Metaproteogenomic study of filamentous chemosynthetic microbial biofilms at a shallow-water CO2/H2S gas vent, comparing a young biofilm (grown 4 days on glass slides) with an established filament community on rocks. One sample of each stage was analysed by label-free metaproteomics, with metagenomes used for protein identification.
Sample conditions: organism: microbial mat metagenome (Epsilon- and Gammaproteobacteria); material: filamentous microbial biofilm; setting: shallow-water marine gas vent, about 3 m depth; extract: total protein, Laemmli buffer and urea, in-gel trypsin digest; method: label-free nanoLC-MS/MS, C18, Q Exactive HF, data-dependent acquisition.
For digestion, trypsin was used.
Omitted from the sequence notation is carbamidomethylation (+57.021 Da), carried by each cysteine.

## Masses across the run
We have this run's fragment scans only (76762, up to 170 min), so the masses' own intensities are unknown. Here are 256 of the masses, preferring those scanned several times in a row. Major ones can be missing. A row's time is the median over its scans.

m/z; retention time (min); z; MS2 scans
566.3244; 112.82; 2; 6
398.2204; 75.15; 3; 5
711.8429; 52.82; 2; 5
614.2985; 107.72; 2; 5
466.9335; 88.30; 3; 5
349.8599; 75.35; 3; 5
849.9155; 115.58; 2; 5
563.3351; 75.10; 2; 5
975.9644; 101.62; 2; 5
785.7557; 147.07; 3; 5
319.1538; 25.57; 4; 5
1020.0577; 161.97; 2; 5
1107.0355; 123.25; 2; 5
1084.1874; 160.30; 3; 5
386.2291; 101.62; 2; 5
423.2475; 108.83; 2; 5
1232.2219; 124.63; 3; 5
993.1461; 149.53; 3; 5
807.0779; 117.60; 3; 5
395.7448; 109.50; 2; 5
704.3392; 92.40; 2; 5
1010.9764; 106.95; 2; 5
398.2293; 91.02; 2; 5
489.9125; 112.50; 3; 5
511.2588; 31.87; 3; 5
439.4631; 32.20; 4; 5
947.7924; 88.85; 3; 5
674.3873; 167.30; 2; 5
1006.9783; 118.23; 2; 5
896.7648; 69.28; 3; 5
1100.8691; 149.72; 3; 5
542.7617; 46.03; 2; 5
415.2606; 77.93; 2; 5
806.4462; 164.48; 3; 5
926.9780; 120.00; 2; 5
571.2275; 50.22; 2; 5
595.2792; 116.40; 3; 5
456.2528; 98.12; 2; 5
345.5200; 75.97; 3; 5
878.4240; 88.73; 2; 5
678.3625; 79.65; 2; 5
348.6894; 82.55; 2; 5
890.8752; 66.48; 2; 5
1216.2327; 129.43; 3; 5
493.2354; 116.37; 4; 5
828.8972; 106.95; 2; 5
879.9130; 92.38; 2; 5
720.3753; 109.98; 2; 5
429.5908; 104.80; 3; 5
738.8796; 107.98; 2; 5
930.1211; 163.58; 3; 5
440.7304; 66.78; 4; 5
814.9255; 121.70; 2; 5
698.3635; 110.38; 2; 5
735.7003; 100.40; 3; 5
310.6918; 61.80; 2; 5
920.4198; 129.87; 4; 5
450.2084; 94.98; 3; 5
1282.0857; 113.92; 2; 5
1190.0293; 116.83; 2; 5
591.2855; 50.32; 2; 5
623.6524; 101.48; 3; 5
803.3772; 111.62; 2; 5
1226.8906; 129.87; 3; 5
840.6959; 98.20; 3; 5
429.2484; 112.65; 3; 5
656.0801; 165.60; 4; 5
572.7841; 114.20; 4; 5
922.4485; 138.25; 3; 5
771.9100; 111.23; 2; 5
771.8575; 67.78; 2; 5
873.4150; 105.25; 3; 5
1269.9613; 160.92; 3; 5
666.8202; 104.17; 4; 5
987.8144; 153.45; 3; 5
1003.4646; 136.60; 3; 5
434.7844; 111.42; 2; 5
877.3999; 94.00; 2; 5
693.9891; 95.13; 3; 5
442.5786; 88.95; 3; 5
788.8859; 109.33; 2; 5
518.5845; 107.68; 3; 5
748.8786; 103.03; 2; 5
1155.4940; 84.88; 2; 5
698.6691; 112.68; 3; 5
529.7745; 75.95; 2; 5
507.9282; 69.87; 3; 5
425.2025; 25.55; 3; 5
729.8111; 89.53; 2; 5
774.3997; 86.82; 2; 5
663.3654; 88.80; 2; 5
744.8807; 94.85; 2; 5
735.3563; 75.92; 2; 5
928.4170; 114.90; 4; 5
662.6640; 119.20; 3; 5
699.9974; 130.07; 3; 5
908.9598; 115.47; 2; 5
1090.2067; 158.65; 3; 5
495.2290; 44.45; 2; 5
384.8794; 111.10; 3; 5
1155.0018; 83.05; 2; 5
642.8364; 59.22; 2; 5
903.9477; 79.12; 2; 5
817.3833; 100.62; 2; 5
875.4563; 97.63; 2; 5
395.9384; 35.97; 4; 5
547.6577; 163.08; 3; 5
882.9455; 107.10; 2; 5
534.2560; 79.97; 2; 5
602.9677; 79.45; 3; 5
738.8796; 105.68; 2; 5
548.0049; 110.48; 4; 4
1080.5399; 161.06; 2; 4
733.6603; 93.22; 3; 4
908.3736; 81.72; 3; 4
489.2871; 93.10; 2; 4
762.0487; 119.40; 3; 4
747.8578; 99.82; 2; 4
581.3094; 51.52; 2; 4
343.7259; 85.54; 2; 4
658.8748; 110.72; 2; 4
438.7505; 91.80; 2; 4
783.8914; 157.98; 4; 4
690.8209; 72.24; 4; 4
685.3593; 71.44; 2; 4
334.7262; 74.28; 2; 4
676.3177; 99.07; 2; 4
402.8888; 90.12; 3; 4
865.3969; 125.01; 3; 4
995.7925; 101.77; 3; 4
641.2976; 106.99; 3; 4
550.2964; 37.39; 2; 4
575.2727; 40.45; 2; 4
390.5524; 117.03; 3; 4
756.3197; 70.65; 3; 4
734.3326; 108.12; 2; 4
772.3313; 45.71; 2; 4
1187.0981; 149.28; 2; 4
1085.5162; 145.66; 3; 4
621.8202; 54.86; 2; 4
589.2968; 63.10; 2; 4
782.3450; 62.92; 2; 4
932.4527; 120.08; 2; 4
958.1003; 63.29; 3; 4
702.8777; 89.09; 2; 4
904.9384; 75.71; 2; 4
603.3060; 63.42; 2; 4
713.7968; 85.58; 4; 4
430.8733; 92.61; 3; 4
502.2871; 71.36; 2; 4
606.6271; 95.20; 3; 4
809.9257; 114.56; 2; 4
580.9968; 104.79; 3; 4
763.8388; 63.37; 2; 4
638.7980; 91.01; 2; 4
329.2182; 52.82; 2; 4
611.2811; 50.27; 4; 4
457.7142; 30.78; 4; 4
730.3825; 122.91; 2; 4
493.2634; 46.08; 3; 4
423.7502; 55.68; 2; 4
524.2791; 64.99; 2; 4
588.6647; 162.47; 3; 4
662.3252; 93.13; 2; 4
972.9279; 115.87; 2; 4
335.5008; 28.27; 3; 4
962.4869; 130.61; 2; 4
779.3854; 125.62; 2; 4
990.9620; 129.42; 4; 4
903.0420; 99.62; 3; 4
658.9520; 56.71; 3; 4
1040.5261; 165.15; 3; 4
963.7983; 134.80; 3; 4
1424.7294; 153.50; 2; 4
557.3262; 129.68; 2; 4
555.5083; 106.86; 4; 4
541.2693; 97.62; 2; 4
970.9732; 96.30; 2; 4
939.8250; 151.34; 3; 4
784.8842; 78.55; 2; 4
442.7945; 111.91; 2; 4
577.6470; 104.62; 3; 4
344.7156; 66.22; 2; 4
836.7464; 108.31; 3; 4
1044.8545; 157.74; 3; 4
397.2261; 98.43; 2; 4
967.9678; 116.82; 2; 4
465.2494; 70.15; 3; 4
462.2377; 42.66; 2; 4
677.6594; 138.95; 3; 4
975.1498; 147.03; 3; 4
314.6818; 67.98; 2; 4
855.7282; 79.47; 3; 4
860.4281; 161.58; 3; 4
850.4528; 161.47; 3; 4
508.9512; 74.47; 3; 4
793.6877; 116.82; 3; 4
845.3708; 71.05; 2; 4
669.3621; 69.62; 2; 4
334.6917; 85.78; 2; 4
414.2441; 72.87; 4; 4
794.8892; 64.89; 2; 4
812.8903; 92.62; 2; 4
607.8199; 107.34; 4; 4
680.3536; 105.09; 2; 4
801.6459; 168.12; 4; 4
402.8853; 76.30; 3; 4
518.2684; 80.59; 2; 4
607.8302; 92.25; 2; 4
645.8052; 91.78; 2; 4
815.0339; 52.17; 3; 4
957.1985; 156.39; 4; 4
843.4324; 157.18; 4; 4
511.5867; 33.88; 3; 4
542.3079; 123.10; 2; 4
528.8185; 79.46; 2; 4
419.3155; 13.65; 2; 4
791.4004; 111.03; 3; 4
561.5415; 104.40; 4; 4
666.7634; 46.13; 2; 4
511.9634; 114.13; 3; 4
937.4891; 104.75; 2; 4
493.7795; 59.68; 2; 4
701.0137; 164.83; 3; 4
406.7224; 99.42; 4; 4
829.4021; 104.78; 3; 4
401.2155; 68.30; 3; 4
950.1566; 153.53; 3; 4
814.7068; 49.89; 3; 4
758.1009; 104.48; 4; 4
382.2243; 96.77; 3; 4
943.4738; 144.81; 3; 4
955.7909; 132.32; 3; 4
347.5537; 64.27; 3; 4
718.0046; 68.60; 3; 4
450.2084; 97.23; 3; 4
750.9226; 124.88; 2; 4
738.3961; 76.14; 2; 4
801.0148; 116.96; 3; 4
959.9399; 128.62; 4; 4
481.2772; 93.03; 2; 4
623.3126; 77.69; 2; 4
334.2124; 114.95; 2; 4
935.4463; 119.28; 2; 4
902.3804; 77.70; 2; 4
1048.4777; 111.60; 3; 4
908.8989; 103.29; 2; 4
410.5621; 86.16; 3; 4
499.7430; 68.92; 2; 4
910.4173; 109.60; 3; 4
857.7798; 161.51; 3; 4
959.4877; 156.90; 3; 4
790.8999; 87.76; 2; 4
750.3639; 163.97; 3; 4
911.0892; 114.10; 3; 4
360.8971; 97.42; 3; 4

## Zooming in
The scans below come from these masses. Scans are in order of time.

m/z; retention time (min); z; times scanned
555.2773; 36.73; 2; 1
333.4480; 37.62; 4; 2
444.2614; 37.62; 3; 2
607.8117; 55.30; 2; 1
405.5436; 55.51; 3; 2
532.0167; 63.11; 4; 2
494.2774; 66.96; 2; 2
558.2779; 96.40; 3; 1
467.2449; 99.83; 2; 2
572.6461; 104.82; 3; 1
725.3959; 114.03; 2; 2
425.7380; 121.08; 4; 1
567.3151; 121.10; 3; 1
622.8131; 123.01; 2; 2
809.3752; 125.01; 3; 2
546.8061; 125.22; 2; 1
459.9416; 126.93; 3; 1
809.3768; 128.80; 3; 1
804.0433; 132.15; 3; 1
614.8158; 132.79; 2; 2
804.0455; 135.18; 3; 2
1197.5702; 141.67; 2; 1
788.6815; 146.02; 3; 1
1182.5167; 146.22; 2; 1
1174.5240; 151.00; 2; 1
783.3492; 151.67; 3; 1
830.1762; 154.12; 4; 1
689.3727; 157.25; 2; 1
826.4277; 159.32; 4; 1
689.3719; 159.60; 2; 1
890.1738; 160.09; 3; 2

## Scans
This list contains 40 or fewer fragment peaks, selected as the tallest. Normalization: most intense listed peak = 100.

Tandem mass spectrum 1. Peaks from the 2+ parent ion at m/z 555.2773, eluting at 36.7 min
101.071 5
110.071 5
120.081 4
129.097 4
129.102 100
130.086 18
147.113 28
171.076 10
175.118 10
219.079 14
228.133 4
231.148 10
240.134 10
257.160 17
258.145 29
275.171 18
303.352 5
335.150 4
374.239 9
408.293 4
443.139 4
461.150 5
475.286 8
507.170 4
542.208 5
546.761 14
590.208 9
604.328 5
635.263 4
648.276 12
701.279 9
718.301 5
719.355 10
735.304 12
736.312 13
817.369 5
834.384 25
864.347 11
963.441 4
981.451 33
Peaks accounted for:
147.11 y1+ +K
275.17 y2+ +Q
374.24 y3+ +V
475.29 y4+ +T
604.33 y5+ +E
981.45 y8+ +M(+15.99)ET
635.26 b5+
736.31 b6+ +T
963.44 b8+ +VQ
129.10 y1-H2O+
130.09 y1-NH3+
257.16 y2-H2O+
258.15 y2-NH3+
718.30 b6-H2O+
817.37 b7-H2O+
546.76 prec-NH3++
507.17 int M(+15.99)ETE
101.07 Imm-Q
Best candidate: KM(+15.99)ETETVQK
Conf.: 90%
Not ruled out: nothing close

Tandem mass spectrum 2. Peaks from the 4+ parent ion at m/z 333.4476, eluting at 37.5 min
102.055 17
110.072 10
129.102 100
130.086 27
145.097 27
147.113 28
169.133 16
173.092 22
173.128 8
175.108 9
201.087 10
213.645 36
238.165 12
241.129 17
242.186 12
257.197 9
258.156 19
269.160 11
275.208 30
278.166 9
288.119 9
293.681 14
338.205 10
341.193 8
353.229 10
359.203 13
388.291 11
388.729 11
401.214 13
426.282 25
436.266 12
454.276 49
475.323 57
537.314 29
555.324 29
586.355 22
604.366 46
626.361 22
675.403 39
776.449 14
Peaks accounted for: nothing assigned
Best candidate: no peptide assigned

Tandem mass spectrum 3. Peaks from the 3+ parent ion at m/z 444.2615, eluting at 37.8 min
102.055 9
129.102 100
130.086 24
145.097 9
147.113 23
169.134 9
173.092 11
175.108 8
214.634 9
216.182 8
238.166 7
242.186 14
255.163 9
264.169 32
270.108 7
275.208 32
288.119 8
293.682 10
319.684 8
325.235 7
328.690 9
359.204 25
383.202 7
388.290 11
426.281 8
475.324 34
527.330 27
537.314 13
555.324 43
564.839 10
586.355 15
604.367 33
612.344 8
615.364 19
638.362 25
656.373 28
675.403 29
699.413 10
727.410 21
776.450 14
Peaks accounted for: nothing assigned
Best candidate: unidentified

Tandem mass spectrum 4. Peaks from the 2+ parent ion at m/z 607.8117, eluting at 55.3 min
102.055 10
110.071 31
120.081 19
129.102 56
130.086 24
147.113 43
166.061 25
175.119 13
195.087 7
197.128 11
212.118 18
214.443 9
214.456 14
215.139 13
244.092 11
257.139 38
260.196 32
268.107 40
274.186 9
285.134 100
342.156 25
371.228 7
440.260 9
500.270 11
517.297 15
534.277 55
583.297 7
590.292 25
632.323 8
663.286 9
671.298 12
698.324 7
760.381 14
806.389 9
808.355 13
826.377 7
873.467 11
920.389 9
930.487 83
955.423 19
Peaks accounted for:
147.11 y1+ +K
260.20 y2+ +I
517.30 y4+ +QE
632.32 y5+ +D
760.38 y6+ +Q
873.47 y7+ +I
930.49 y8+ +G
534.28 y9++ +H
285.13 b2+ +FH
342.16 b3+ +G
583.30 b5+ +IQ
698.32 b6+ +D
826.38 b7+ +Q
955.42 b8+ +E
129.10 y1-H2O+
130.09 y1-NH3+
371.23 y3-H2O+
500.27 y4-NH3+
257.14 a2+
195.09 int HG
244.09 int QD
102.06 Imm-E
110.07 Imm-H
120.08 Imm-F
Best candidate: FHGIQDQEIK
Conf.: 90%
Not ruled out: FHGLQDQEIK, probability 10%

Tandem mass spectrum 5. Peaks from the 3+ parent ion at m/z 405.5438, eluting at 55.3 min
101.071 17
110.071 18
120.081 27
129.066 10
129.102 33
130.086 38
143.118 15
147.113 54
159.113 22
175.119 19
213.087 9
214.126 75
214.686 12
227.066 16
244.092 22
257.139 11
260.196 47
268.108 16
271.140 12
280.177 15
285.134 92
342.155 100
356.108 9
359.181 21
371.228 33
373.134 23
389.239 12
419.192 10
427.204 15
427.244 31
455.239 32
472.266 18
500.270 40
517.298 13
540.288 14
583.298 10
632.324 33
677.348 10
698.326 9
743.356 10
The same neutral mass as scan 4, in a different charge state and at about the same time. Recurring here: that scan's b2+, b3+, b5+, b6+, y1+, y2+, y4+ and y5+.
Peaks accounted for:
147.11 y1+ +K
260.20 y2+ +I
389.24 y3+ +E
517.30 y4+ +Q
632.32 y5+ +D
285.13 b2+ +FH
342.16 b3+ +G
455.24 b4+ +I
583.30 b5+ +Q
698.33 b6+ +D
129.10 y1-H2O+
130.09 y1-NH3+
371.23 y3-H2O+
500.27 y4-NH3+
743.36 y6-NH3+
257.14 a2+
427.24 a4+
244.09 int QD
373.13 int DQE
101.07 Imm-Q
110.07 Imm-H
120.08 Imm-F
Best candidate: FHGIQDQEIK
Conf.: 90%
Not ruled out: FHGLQDQEIK, probability 10%

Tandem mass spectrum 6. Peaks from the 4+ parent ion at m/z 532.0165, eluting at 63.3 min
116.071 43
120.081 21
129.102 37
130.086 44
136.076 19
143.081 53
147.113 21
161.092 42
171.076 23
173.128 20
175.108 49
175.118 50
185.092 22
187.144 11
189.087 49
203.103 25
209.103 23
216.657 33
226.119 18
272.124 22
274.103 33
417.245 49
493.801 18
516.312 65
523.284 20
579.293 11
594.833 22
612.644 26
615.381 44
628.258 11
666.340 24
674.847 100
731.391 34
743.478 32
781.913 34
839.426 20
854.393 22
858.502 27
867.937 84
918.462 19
Peaks accounted for:
175.12 y1+ +R
417.25 y3+ +LE
516.31 y4+ +V
615.38 y5+ +V
743.48 y6+ +K
858.50 y7+ +D
493.80 y8++ +K
594.83 y10++ +SD
674.85 y11++ +C
731.39 y12++ +L
781.91 y13++ +T
839.43 y14++ +D
867.94 y15++ +G
918.46 y16++ +T
612.64 y16+++
189.09 b2+ +ST
666.34 y11-NH3++
171.08 b2-H2O+
272.12 b3-H2O+
161.09 a2+
175.11 int TT-CO
185.09 int TT-H2O
203.10 int TT
274.10 int TGD
Best candidate: STTTGDTLCSDKDKVVLER
Conf.: 99%
Not ruled out: nothing close

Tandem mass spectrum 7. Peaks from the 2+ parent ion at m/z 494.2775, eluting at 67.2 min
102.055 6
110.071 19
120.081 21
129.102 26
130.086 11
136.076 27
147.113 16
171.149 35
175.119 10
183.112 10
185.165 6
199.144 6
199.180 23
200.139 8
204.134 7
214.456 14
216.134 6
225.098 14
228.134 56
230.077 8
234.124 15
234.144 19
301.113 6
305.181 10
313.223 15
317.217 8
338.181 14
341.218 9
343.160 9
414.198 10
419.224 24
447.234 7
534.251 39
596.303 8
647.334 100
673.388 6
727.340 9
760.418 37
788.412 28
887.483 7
Peaks accounted for:
147.11 y1+ +K
234.14 y2+ +S
305.18 y3+ +A
419.22 y4+ +N
534.25 y5+ +D
647.33 y6+ +L
760.42 y7+ +I
228.13 b3+ +GGL
341.22 b4+ +I
129.10 y1-H2O+
130.09 y1-NH3+
216.13 y2-H2O+
200.14 a3+
313.22 a4+
230.08 int DN
301.11 int DNA
343.16 int LDN
414.20 int LDNA
Best candidate: GGLILDNASK
Conf.: 99%
Not ruled out: nothing close

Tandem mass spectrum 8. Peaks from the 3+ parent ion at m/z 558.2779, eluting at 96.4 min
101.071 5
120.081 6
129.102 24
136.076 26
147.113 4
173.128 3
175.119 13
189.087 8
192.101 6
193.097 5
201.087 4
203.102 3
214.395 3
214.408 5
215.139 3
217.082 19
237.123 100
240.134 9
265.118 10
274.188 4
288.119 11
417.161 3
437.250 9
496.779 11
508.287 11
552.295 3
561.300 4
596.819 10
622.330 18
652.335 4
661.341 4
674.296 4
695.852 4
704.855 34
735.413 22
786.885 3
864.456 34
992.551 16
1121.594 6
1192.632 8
Peaks accounted for:
175.12 y1+ +R
274.19 y2+ +V
437.25 y3+ +Y
508.29 y4+ +A
622.33 y5+ +N
735.41 y6+ +L
864.46 y7+ +E
992.55 y8+ +K
496.78 y8++
1121.59 y9+ +E
561.30 y9++
1192.63 y10+ +A
596.82 y10++
661.34 y11++ +Q(+0.98)
704.86 y12++ +S
265.12 b2+ +TY
552.30 y9-H2O++
652.34 y11-H2O++
695.85 y12-H2O++
237.12 a2+
189.09 int SQ(+0.98)-CO
201.09 int Q(+0.98)A
217.08 int SQ(+0.98)
288.12 int SQ(+0.98)A
417.16 int SQ(+0.98)AE
136.08 Imm-Y
Best candidate: TYSQ(+0.98)AEKELNAYVR
Conf.: 99%
Not ruled out: nothing close

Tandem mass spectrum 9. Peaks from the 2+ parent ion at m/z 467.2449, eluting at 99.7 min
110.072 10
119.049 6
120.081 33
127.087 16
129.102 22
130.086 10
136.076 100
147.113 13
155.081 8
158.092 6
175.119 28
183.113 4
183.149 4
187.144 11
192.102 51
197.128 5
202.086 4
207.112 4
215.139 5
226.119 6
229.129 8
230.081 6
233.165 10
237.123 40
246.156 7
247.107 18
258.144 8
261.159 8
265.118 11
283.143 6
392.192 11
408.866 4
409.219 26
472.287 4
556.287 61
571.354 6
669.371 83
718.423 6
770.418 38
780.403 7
Peaks accounted for:
175.12 y1+ +R
246.16 y2+ +A
409.22 y3+ +Y
556.29 y4+ +F
669.37 y5+ +L
770.42 y6+ +T
265.12 b2+ +YT
158.09 y1-NH3+
229.13 y2-NH3+
392.19 y3-NH3+
247.11 b2-H2O+
237.12 a2+
187.14 int TL-CO
197.13 int TL-H2O
215.14 int TL
233.17 int LF-CO
261.16 int LF
120.08 Imm-F
136.08 Imm-Y
Best candidate: YTLFYAR
Conf.: 98%
Not ruled out: nothing close

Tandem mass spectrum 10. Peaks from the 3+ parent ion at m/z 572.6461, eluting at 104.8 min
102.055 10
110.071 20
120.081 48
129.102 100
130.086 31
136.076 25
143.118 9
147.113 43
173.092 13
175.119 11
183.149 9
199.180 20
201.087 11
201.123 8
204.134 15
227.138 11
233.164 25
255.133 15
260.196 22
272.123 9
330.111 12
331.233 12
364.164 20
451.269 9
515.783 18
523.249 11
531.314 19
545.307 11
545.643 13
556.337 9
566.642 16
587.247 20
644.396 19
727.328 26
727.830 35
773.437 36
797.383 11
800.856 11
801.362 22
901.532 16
Peaks accounted for:
147.11 y1+ +K
260.20 y2+ +L
331.23 y3+ +A
531.31 y5+ +GE(+14.02)
644.40 y6+ +I
773.44 y7+ +E
901.53 y8+ +K
451.27 y8++
556.34 y10++ +PI
201.09 b2+ +EA
129.10 y1-H2O+
130.09 y1-NH3+
330.11 b3-H2O+
587.25 b5-H2O+
797.38 b7-H2O+
102.06 a1+
173.09 a2+
566.64 prec-H2O+++
272.12 int GE(+14.02)A
Best candidate: EAM(+15.99)KEPIKEIGE(+14.02)ALK
Conf.: 85%
Not ruled out: nothing close

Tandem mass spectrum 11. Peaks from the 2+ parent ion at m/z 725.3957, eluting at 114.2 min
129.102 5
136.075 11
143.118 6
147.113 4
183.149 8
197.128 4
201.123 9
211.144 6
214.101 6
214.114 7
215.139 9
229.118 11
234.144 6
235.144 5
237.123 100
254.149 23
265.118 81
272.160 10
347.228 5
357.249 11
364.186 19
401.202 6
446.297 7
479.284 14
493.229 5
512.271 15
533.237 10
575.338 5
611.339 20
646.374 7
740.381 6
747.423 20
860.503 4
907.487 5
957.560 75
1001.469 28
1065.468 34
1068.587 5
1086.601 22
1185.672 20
Peaks accounted for:
147.11 y1+ +K
234.14 y2+ +S
347.23 y3+ +I
446.30 y4+ +V
575.34 y5+ +E
646.37 y6+ +A
747.42 y7+ +T
860.50 y8+ +I
957.56 y9+ +P
479.28 y9++
1086.60 y10+ +E
1185.67 y11+ +V
265.12 b2+ +TY
364.19 b3+ +V
493.23 b4+ +E
129.10 y1-H2O+
1068.59 y10-H2O+
237.12 a2+
183.15 int PI-CO
197.13 int IT-H2O
201.12 int IS
211.14 int PI
215.14 int IT
229.12 int VE
401.20 int TAEV
512.27 int PITAE
611.34 int PITAEV
136.08 Imm-Y
Best candidate: TYVEPITAEVISK
Conf.: 99%
Not ruled out: nothing close

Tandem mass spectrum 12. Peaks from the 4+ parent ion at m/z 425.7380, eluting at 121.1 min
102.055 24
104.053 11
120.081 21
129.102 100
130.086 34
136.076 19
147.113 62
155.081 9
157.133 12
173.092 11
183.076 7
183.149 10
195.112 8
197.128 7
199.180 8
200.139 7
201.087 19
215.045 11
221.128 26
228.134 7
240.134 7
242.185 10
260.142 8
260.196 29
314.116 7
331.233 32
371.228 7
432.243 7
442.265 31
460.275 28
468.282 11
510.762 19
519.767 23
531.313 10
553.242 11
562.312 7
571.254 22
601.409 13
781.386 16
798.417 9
Peaks accounted for:
147.11 y1+ +K
260.20 y2+ +L
331.23 y3+ +A
531.31 y5+ +GE(+14.02)
371.23 y10+++
201.09 b2+ +EA
129.10 y1-H2O+
130.09 y1-NH3+
242.19 y2-H2O+
442.27 y8-H2O++
183.08 b2-H2O+
314.12 b3-H2O+
571.25 b5-H2O+
781.39 b7-H2O+
519.77 b9-H2O++
102.06 a1+
173.09 a2+
260.14 int MK
468.28 int KEPI
104.05 Imm-M
Best candidate: EAMKEPIKEIGE(+14.02)ALK
Conf.: 20%
Not ruled out: EAMKEPIKE(+14.02)IGEALK, probability 10%

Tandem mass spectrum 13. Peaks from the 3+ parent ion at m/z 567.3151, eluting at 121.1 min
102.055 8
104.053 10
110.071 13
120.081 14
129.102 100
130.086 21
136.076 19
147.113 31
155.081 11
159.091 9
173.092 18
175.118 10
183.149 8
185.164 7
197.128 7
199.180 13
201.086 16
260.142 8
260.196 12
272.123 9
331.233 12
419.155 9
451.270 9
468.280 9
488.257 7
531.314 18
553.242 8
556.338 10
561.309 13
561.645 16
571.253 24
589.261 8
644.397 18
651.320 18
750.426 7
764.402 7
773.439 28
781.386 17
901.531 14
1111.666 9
Against scan 10, the neutral mass is about 15.99 Da lighter. The peaks in common include that scan's y2+, y3+, y5+, y6+, y7+, y8+, y8++ and y10++.
Peaks accounted for:
147.11 y1+ +K
260.20 y2+ +L
331.23 y3+ +A
531.31 y5+ +GE(+14.02)
644.40 y6+ +I
773.44 y7+ +E
901.53 y8+ +K
451.27 y8++
1111.67 y10+ +PI
556.34 y10++
750.43 y13++ +MKE
201.09 b2+ +EA
589.26 b5+ +MKE
129.10 y1-H2O+
130.09 y1-NH3+
571.25 b5-H2O+
781.39 b7-H2O+
102.06 a1+
173.09 a2+
561.31 prec-H2O+++
260.14 int MK
272.12 int GE(+14.02)A
468.28 int KEPI
104.05 Imm-M
561.65 prec-H2O+++ iso1
Best candidate: EAMKEPIKEIGE(+14.02)ALK
Conf.: 85%
Not ruled out: nothing close

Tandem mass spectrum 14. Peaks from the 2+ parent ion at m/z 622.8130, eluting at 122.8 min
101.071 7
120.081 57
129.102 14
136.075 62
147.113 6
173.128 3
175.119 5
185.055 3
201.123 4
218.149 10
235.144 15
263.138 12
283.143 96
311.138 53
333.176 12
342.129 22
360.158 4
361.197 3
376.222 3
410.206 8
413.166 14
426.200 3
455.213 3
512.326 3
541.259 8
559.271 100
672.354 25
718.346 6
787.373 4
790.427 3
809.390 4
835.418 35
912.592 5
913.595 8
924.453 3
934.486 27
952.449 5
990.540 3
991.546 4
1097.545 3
Peaks accounted for: nothing assigned
Best candidate: unknown

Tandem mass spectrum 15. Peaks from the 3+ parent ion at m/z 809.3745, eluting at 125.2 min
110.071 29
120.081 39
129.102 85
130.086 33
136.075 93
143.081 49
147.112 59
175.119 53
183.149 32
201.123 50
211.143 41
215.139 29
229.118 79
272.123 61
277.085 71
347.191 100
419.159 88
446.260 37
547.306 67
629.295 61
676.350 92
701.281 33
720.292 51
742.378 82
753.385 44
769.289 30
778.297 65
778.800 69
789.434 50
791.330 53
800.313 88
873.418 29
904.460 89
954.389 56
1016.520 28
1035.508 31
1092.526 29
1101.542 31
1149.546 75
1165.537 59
Peaks accounted for:
147.11 y1+ +K
347.19 y3+ +AE
446.26 y4+ +V
547.31 y5+ +T
676.35 y6+ +E
789.43 y7+ +I
904.46 y8+ +D
1035.51 y9+ +M
1092.53 y10+ +G
1149.55 y11+ +G
143.08 b2+ +AA
272.12 b3+ +E
419.16 b4+ +M(+15.99)
629.30 b6+ +PI
742.38 b7+ +I
129.10 y1-H2O+
130.09 y1-NH3+
183.15 int PI-CO
201.12 int TV
211.14 int PI
229.12 int DI
277.09 int EM(+15.99)
Best candidate: AAEM(+15.99)PIIM(+15.99)ASTEGGMDIETVAEK
Conf.: 80%
Not ruled out: AAEM(+15.99)PIIMASTEGGM(+15.99)DIETVAEK, probability 15%

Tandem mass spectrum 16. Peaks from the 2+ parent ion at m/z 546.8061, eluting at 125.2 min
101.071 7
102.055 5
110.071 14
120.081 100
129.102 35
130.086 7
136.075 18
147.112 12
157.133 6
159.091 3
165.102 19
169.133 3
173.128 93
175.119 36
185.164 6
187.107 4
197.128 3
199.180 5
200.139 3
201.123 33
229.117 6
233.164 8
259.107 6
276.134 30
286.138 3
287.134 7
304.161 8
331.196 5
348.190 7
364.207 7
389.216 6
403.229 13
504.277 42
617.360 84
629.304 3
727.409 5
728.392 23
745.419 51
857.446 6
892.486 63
Peaks accounted for:
175.12 y1+ +R
304.16 y2+ +E
403.23 y3+ +V
504.28 y4+ +T
617.36 y5+ +L
745.42 y6+ +Q
892.49 y7+ +F
201.12 b2+ +SL
348.19 b3+ +F
287.13 y2-NH3+
727.41 y6-H2O+
728.39 y6-NH3+
364.21 y6-H2O++
173.13 a2+
229.12 int VE
276.13 int FQ
389.22 int LFQ
101.07 Imm-Q
102.06 Imm-E
120.08 Imm-F
Best candidate: SLFQLTVER
Conf.: 99%
Not ruled out: nothing close

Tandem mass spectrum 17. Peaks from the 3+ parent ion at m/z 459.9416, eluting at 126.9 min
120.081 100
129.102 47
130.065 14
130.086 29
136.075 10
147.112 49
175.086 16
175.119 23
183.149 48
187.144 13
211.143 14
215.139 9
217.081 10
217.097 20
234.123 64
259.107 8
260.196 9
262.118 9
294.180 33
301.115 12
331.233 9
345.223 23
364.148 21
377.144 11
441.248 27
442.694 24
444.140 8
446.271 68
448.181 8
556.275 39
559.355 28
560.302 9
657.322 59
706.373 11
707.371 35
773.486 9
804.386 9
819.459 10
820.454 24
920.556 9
Peaks accounted for:
175.12 y1+ +R
345.22 y3+ +GL
446.27 y4+ +T
559.36 y5+ +I
773.49 y7+ +TL
920.56 y8+ +F
215.14 b2+ +IT
706.37 b6+
819.46 b7+ +L
187.14 a2+
120.08 Imm-F
Best candidate: ITDKFTLITGLR
Conf.: 99%
Not ruled out: nothing close

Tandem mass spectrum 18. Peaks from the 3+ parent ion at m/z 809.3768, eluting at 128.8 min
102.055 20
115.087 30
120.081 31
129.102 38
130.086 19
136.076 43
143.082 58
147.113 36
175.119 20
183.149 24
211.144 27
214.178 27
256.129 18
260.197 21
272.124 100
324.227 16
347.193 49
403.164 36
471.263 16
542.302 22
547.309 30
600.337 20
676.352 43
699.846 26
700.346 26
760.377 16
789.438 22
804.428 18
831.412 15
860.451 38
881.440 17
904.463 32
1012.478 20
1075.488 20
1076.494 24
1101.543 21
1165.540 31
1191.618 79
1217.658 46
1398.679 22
Peaks accounted for:
147.11 y1+ +K
347.19 y3+ +AE
547.31 y5+ +TV
676.35 y6+ +E
789.44 y7+ +I
904.46 y8+ +D
1165.54 y11+ +GGM(+15.99)
1012.48 y19++
143.08 b2+ +AA
272.12 b3+ +E
403.16 b4+ +M
129.10 y1-H2O+
130.09 y1-NH3+
1101.54 y11-CH4SO+
115.09 a2+
183.15 int PI-CO
211.14 int PI
324.23 int PII
471.26 int PIIM(+15.99)
542.30 int PIIM(+15.99)A
102.06 Imm-E
Best candidate: AAEMPIIM(+15.99)ASTEGGM(+15.99)DIETVAEK
Conf.: 90%
Not ruled out: nothing close

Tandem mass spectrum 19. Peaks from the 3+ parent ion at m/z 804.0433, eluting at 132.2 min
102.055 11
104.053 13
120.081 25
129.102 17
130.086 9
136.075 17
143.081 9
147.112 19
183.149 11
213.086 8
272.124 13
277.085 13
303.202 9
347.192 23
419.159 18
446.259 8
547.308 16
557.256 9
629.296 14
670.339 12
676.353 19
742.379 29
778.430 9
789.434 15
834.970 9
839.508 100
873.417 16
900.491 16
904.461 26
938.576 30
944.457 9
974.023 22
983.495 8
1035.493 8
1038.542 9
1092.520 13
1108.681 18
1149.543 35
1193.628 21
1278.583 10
Relative to scan 18, the neutral mass is about 16.00 Da lighter. Shared peaks include that scan's b2+, b3+, y1+, y3+, y5+, y6+, y7+ and y8+. Shifted by that mass: scan 18's y11+ to 1149.54.
Peaks accounted for:
147.11 y1+ +K
347.19 y3+ +AE
446.26 y4+ +V
547.31 y5+ +T
676.35 y6+ +E
789.43 y7+ +I
904.46 y8+ +D
1035.49 y9+ +M
1092.52 y10+ +G
1149.54 y11+ +G
1278.58 y12+ +E
143.08 b2+ +AA
272.12 b3+ +E
419.16 b4+ +M(+15.99)
629.30 b6+ +PI
742.38 b7+ +I
873.42 b8+ +M
944.46 b9+ +A
129.10 y1-H2O+
130.09 y1-NH3+
277.09 int EM(+15.99)
102.06 Imm-E
104.05 Imm-M
Best candidate: AAEM(+15.99)PIIMASTEGGMDIETVAEK
Conf.: 99%
Not ruled out: nothing close

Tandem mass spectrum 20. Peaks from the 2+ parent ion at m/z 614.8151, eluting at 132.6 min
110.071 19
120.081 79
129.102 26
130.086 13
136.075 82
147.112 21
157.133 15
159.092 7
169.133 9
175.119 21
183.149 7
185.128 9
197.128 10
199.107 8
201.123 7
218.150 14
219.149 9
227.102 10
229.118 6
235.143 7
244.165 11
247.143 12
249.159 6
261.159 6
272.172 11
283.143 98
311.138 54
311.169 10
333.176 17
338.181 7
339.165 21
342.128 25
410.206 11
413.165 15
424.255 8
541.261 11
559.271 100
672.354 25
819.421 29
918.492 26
Peaks accounted for:
147.11 y1+ +K
218.15 y2+ +A
333.18 y3+ +D
559.27 y5+ +PE
672.35 y6+ +L
819.42 y7+ +F
918.49 y8+ +V
311.14 b2+ +FY
410.21 b3+ +V
129.10 y1-H2O+
130.09 y1-NH3+
201.12 y2-NH3+
541.26 y5-H2O+
283.14 a2+
199.11 int PE-CO
219.15 int VF-CO
227.10 int PE
247.14 int VF
261.16 int FL
342.13 int PED
413.17 int PEDA
120.08 Imm-F
136.08 Imm-Y
Best candidate: FYVFLPEDAK
Conf.: 99%
Not ruled out: nothing close

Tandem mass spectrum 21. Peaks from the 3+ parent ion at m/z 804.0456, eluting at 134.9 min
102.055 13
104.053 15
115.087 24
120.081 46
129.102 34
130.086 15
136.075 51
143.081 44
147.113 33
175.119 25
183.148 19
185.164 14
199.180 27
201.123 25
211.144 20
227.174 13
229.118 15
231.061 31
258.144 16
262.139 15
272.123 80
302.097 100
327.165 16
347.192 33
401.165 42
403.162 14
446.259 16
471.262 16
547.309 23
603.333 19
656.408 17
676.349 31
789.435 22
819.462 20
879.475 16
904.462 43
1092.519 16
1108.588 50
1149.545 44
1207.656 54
Same precursor as scan 19, but 3 min later. A modification may sit on another residue here, which would move the fragments between the two sites. Shared peaks include that scan's y3+, y4+, y5+, y6+, y7+, y8+, y10+ and y11+.
Peaks accounted for:
147.11 y1+ +K
347.19 y3+ +AE
446.26 y4+ +V
547.31 y5+ +T
676.35 y6+ +E
789.44 y7+ +I
904.46 y8+ +D
1092.52 y10+ +GM
1149.55 y11+ +G
143.08 b2+ +AA
272.12 b3+ +E
403.16 b4+ +M
129.10 y1-H2O+
130.09 y1-NH3+
258.14 y2-H2O+
115.09 a2+
183.15 int PI-CO
199.18 int II-CO
201.12 int TV
211.14 int PI
227.17 int II
229.12 int DI
471.26 int PIIM(+15.99)
102.06 Imm-E
104.05 Imm-M
Best candidate: AAEMPIIM(+15.99)ASTEGGMDIETVAEK
Conf.: 98%
Not ruled out: nothing close

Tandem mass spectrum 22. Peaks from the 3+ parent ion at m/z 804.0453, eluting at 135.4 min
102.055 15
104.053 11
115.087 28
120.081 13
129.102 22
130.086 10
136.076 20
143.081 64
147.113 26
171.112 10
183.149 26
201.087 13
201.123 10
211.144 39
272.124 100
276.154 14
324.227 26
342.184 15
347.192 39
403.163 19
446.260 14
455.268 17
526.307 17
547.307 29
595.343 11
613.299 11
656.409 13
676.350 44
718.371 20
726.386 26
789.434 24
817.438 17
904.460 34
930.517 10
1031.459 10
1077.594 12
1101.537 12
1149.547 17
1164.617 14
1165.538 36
Same precursor as scan 21 and at about the same time. A modification may sit on another residue here, which would move the fragments between the two sites. Shared peaks include that scan's b4+, y1+, y3+, y4+, y5+, y6+, y7+ and y8+.
Peaks accounted for:
147.11 y1+ +K
276.15 y2+ +E
347.19 y3+ +A
446.26 y4+ +V
547.31 y5+ +T
676.35 y6+ +E
789.43 y7+ +I
904.46 y8+ +D
1165.54 y11+ +GGM(+15.99)
143.08 b2+ +AA
272.12 b3+ +E
403.16 b4+ +M
613.30 b6+ +PI
726.39 b7+ +I
129.10 y1-H2O+
130.09 y1-NH3+
1101.54 y11-CH4SO+
115.09 a2+
171.11 int VA
183.15 int PI-CO
201.09 int AE
201.12 int TV
211.14 int PI
324.23 int PII
342.18 int MPI
455.27 int MPII
526.31 int PIIMA
102.06 Imm-E
104.05 Imm-M
Best candidate: AAEMPIIMASTEGGM(+15.99)DIETVAEK
Conf.: 80%
Not ruled out: AAEMPIIM(+15.99)ASTEGGMDIETVAEK, probability 15%

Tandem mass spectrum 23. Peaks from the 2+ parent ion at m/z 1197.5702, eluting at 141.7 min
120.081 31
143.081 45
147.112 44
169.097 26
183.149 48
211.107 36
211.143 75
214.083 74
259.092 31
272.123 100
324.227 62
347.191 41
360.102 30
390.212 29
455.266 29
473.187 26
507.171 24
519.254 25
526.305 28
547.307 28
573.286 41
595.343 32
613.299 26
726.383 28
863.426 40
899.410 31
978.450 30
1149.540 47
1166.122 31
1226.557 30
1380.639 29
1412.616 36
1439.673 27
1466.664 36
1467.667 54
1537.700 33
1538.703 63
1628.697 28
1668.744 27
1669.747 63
Against scan 19, this peptide measures about 15.98 Da lighter. Recurring here: scan 19's b2+, b3+, y1+, y3+, y5+ and y11+. Moved by the same mass: scan 19's b6+ to 613.30, b7+ to 726.38.
Peaks accounted for:
147.11 y1+ +K
347.19 y3+ +AE
547.31 y5+ +TV
1149.54 y11+
1466.66 y14+ +STE
1537.70 y15+ +A
1668.74 y16+ +M
143.08 b2+ +AA
272.12 b3+ +E
613.30 b6+ +MPI
726.38 b7+ +I
324.23 int PII
455.27 int MPII
526.31 int PIIMA
1467.67 y14+ iso1
Best candidate: AAEMPIIMASTEGGMDIETVAEK
Conf.: 90%
Not ruled out: nothing close

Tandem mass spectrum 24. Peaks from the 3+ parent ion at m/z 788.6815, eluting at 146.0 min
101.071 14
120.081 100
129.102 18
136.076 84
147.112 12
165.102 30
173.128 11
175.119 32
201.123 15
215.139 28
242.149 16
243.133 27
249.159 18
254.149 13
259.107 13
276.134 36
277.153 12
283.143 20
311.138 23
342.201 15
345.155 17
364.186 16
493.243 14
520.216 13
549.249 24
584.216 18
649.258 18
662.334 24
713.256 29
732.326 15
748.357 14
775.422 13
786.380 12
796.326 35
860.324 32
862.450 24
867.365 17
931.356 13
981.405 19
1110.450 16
Peaks accounted for:
175.12 y1+ +R
584.22 y4+ +M(+15.99)M(+15.99)D
713.26 y5+ +E
860.32 y6+ +F
931.36 y7+ +A
276.13 b2+ +FQ
786.38 b6+
520.22 y4-CH4SO+
649.26 y5-CH4SO+
796.33 y6-CH4SO+
867.37 y7-CH4SO+
981.41 y8-CH4SO+
1110.45 y9-CH4SO+
259.11 b2-NH3+
345.16 b3-H2O+
173.13 int SL-CO
201.12 int SL
242.15 int LQ
249.16 int LY-CO
277.15 int LY
283.14 int YF-CO
311.14 int YF
364.19 int SLY
101.07 Imm-Q
120.08 Imm-F
136.08 Imm-Y
Best candidate: FQSLYFYLQENAFEM(+15.99)M(+15.99)DR
Conf.: 90%
Not ruled out: nothing close

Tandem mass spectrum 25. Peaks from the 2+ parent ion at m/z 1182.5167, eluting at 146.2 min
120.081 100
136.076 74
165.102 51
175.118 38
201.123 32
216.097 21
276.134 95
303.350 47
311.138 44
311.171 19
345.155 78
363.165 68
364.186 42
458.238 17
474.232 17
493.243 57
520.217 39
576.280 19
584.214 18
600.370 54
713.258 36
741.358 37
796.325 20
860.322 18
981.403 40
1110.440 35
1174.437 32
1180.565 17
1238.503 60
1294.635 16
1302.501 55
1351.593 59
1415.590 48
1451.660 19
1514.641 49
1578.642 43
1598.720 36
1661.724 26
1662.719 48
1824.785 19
Same neutral mass as scan 24, in a different charge state and at about the same time. The peaks in common include that scan's b2+, y1+, y4+, y5+ and y6+.
Peaks accounted for:
175.12 y1+ +R
584.21 y4+ +M(+15.99)M(+15.99)D
713.26 y5+ +E
860.32 y6+ +F
1174.44 y9+ +ENA
1302.50 y10+ +Q
1415.59 y11+ +L
1578.64 y12+ +Y
276.13 b2+ +FQ
363.17 b3+ +S
520.22 y4-CH4SO+
796.33 y6-CH4SO+
981.40 y8-CH4SO+
1238.50 y10-CH4SO+
1351.59 y11-CH4SO+
1661.72 y13-CH4SO+
1824.79 y14-CH4SO+
345.16 b3-H2O+
458.24 b4-H2O+
201.12 int SL
216.10 int QS
311.14 int YF
364.19 int SLY
120.08 Imm-F
136.08 Imm-Y
1662.72 y13-CH4SO+ iso1
Best candidate: FQSLYFYLQENAFEM(+15.99)M(+15.99)DR
Conf.: 99%
Not ruled out: nothing close

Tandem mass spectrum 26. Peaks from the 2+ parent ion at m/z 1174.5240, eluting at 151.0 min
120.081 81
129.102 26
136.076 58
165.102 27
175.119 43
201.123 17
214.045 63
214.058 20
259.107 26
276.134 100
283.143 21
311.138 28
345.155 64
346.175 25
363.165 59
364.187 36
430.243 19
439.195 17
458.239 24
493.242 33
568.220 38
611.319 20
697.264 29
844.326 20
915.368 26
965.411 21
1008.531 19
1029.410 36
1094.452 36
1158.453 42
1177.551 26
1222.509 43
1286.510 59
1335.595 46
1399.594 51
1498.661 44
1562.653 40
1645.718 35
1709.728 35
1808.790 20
Relative to scan 25, this peptide measures about 15.99 Da lighter. Recurring here: scan 25's b2+, b3+ and y1+. Moved by the same mass: that scan's y4+ to 568.22, y5+ to 697.26, y6+ to 844.33, y9+ to 1158.45, y10+ to 1286.51.
Peaks accounted for:
175.12 y1+ +R
568.22 y4+ +MM(+15.99)D
697.26 y5+ +E
844.33 y6+ +F
915.37 y7+ +A
1029.41 y8+ +N
1158.45 y9+ +E
1286.51 y10+ +Q
1399.59 y11+ +L
1562.65 y12+ +Y
1709.73 y13+ +F
276.13 b2+ +FQ
363.17 b3+ +S
965.41 y8-CH4SO+
1094.45 y9-CH4SO+
1222.51 y10-CH4SO+
1335.60 y11-CH4SO+
1498.66 y12-CH4SO+
1645.72 y13-CH4SO+
1808.79 y14-CH4SO+
259.11 b2-NH3+
345.16 b3-H2O+
458.24 b4-H2O+
201.12 int SL
283.14 int YF-CO
311.14 int YF
346.18 int SLY-H2O
364.19 int SLY
120.08 Imm-F
136.08 Imm-Y
Best candidate: FQSLYFYLQENAFEMM(+15.99)DR
Conf.: 55%
Not ruled out: FQSLYFYLQENAFEM(+15.99)MDR, probability 45%

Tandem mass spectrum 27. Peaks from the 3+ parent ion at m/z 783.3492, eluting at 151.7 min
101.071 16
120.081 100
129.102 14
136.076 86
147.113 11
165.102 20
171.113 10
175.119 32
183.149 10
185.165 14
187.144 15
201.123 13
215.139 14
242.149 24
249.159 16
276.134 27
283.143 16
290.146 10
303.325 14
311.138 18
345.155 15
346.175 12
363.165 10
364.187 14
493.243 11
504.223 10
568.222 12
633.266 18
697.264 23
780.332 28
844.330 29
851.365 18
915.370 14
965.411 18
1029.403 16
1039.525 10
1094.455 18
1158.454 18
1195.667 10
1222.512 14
Against scan 25, the neutral mass is about 15.99 Da lighter. Shared peaks include that scan's b2+, b3+ and y1+. Moved by the same mass: scan 25's y4+ to 568.22, y5+ to 697.26, y6+ to 844.33, y9+ to 1158.45.
Peaks accounted for:
175.12 y1+ +R
290.15 y2+ +D
568.22 y4+ +MM(+15.99)
697.26 y5+ +E
844.33 y6+ +F
915.37 y7+ +A
1029.40 y8+ +N
1158.45 y9+ +E
276.13 b2+ +FQ
363.17 b3+ +S
504.22 y4-CH4SO+
633.27 y5-CH4SO+
780.33 y6-CH4SO+
965.41 y8-CH4SO+
1094.46 y9-CH4SO+
1222.51 y10-CH4SO+
345.16 b3-H2O+
201.12 int SL
242.15 int LQ
283.14 int YF-CO
311.14 int YF
346.18 int SLY-H2O
364.19 int SLY
101.07 Imm-Q
120.08 Imm-F
136.08 Imm-Y
Best candidate: FQSLYFYLQENAFEMM(+15.99)DR
Conf.: 55%
Not ruled out: FQSLYFYLQENAFEM(+15.99)MDR, probability 45%

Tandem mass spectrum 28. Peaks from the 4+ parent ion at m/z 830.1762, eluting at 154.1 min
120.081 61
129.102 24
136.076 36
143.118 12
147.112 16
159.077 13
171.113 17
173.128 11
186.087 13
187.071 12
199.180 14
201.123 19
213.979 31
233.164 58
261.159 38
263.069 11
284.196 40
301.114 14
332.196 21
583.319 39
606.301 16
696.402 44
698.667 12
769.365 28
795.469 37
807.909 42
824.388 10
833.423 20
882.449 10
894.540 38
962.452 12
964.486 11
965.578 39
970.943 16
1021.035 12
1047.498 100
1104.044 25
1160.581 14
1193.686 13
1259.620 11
Peaks accounted for:
147.11 y1+ +K
583.32 y5+
696.40 y6+ +L
795.47 y7+ +V
894.54 y8+ +V
965.58 y9+ +A
1193.69 y11+ +DI
261.16 b2+ +FL
332.20 b3+ +A
129.10 y1-H2O+
233.16 a2+
143.12 int GL-CO
159.08 int AD-CO
171.11 int GL
186.09 int AN
187.07 int AD
284.20 int IAV
120.08 Imm-F
Best candidate: FLAADMVQAANSGHPGAPM(+15.99)GLADIAVVLGEHLK picked at isotope +1
Conf.: 40%
Not ruled out: FLAADMVQAANSGHP(+15.99)GAPMGLADIAVVLGEHLK picked at isotope +1, probability 25%; FLAADM(+15.99)VQAANSGHPGAPMGLADIAVVLGEHLK picked at isotope +1, probability 20%

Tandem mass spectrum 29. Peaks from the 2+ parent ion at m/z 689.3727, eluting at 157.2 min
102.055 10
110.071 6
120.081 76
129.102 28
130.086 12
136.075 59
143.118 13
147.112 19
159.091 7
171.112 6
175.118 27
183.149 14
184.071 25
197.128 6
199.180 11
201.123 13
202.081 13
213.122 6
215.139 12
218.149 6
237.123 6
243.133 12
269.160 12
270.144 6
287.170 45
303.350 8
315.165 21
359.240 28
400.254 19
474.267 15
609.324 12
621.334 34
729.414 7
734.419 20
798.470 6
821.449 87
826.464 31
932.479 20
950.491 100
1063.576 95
Peaks accounted for:
175.12 y1+ +R
359.24 y3+ +IA
474.27 y4+ +D
621.33 y5+ +F
734.42 y6+ +L
821.45 y7+ +S
950.49 y8+ +E
1063.58 y9+ +L
202.08 b3+ +GSG
315.17 b4+ +L
932.48 y8-H2O+
184.07 b3-H2O+
287.17 a4+
143.12 int GL-CO
171.11 int GL
201.12 int SL
215.14 int LE-CO
243.13 int LE
102.06 Imm-E
120.08 Imm-F
Best candidate: GSGLLESLFDIAR
Conf.: 99%
Not ruled out: nothing close

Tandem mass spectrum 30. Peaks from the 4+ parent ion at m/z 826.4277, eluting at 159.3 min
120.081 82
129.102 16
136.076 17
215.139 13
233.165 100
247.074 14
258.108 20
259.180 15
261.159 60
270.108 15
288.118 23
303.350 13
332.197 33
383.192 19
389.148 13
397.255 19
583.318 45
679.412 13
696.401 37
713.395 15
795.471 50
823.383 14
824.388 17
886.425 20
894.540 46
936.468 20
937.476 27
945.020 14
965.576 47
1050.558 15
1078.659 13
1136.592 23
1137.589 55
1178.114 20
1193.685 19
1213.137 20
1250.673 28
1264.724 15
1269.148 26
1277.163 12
Peaks accounted for:
397.26 y3+ +HLK
583.32 y5+ +GE
696.40 y6+ +L
795.47 y7+ +V
894.54 y8+ +V
965.58 y9+ +A
1078.66 y10+ +I
1193.69 y11+ +D
1264.72 y12+ +A
1213.14 y25++
1277.16 y26++ +Q
261.16 b2+ +FL
332.20 b3+ +A
129.10 y1-H2O+
233.17 a2+
247.07 int DM
258.11 int AAD
389.15 int AADM
120.08 Imm-F
Best candidate: FLAADMVQAANSGHPGAPMGLADIAVVLGEHLK picked at isotope +2
Conf.: 90%
Not ruled out: nothing close

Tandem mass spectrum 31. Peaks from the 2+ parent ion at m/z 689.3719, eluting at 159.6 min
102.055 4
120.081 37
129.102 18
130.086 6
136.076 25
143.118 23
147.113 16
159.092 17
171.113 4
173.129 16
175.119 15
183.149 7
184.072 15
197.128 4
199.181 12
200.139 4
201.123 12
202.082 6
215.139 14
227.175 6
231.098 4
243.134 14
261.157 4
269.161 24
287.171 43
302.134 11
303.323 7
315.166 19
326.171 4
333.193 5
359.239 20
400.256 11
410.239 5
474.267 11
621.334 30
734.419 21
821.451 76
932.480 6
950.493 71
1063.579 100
The same precursor as scan 29, but 2 min later. Recurring here: scan 29's y1+, y3+, y4+, y5+, y6+, y7+, y8+ and y9+.
Peaks accounted for:
175.12 y1+ +R
359.24 y3+ +IA
474.27 y4+ +D
621.33 y5+ +F
734.42 y6+ +L
821.45 y7+ +S
950.49 y8+ +E
1063.58 y9+ +L
202.08 b3+ +GSG
315.17 b4+ +L
932.48 y8-H2O+
184.07 b3-H2O+
410.24 b5-H2O+
287.17 a4+
143.12 int GL-CO
171.11 int GL
173.13 int SL-CO
199.18 int LL-CO
201.12 int SL
215.14 int LE-CO
227.18 int LL
243.13 int LE
102.06 Imm-E
120.08 Imm-F
Best candidate: GSGLLESLFDIAR
Conf.: 99%
Not ruled out: nothing close

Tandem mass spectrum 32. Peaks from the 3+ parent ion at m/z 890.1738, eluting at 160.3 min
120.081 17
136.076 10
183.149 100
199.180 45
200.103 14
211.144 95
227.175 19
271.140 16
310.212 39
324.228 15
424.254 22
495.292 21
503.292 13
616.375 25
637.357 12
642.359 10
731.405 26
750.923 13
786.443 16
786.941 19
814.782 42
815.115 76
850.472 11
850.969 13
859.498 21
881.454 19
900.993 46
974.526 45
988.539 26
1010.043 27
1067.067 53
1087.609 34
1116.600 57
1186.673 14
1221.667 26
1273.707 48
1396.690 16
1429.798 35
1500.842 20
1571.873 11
Peaks accounted for:
503.29 y5+
616.38 y6+ +I
731.41 y7+ +D
859.50 y8+ +K
988.54 y9+ +E
1087.61 y10+ +V
1186.67 y11+ +V
1273.71 y12+ +S
637.36 y12++
1429.80 y14+ +GV
1500.84 y15+ +A
750.92 y15++
1571.87 y16+ +A
786.44 y16++
850.47 y17++ +Q
900.99 y18++ +T
974.53 y19++ +F
1010.04 y20++ +A
1067.07 y21++ +N
1116.60 y22++ +V
1221.67 y24++ +PI
814.78 y24+++
227.18 b2+ +LL
324.23 b3+ +P
199.18 a2+
183.15 int LP-CO
200.10 int QA
211.14 int LP
271.14 int QAA
310.21 int PIV
424.25 int PIVN
495.29 int PIVNA
642.36 int PIVNAF
120.08 Imm-F
786.94 y16++ iso1
815.12 y24+++ iso1
850.97 y17++ iso1
Best candidate: LLPIVNAFTQAAGVSVVEKDISLAGR
Conf.: 99%
Not ruled out: nothing close

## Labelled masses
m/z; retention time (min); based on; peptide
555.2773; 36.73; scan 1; KM(+15.99)ETETVQK
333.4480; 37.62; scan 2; unlabelled
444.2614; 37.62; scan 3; unlabelled
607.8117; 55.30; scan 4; FHGIQDQEIK
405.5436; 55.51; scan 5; FHGIQDQEIK
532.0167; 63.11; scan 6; STTTGDTLCSDKDKVVLER
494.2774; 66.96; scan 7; GGLILDNASK
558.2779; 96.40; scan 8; TYSQ(+0.98)AEKELNAYVR
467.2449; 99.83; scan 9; YTLFYAR
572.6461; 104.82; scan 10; EAM(+15.99)KEPIKEIGE(+14.02)ALK
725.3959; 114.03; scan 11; TYVEPITAEVISK
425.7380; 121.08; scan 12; EAMKEPIKEIGE(+14.02)ALK (only a guess)
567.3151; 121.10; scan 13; EAMKEPIKEIGE(+14.02)ALK
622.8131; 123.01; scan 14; unlabelled
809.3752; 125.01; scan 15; AAEM(+15.99)PIIM(+15.99)ASTEGGMDIETVAEK (site uncertain)
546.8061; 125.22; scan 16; SLFQLTVER
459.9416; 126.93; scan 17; ITDKFTLITGLR
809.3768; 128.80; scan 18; AAEMPIIM(+15.99)ASTEGGM(+15.99)DIETVAEK
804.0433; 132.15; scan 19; AAEM(+15.99)PIIMASTEGGMDIETVAEK
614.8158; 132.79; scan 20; FYVFLPEDAK
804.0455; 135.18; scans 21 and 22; AAEMPIIM(+15.99)ASTEGGMDIETVAEK
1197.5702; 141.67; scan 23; AAEMPIIMASTEGGMDIETVAEK
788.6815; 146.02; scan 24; FQSLYFYLQENAFEM(+15.99)M(+15.99)DR
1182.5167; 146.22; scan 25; FQSLYFYLQENAFEM(+15.99)M(+15.99)DR
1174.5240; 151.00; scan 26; FQSLYFYLQENAFEMM(+15.99)DR (site uncertain)
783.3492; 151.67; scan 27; FQSLYFYLQENAFEMM(+15.99)DR (site uncertain)
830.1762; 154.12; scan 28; FLAADMVQAANSGHPGAPM(+15.99)GLADIAVVLGEHLK picked at isotope +1 (site uncertain)
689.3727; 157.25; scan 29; GSGLLESLFDIAR
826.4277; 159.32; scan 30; FLAADMVQAANSGHPGAPMGLADIAVVLGEHLK picked at isotope +2
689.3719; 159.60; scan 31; GSGLLESLFDIAR
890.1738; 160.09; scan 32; LLPIVNAFTQAAGVSVVEKDISLAGR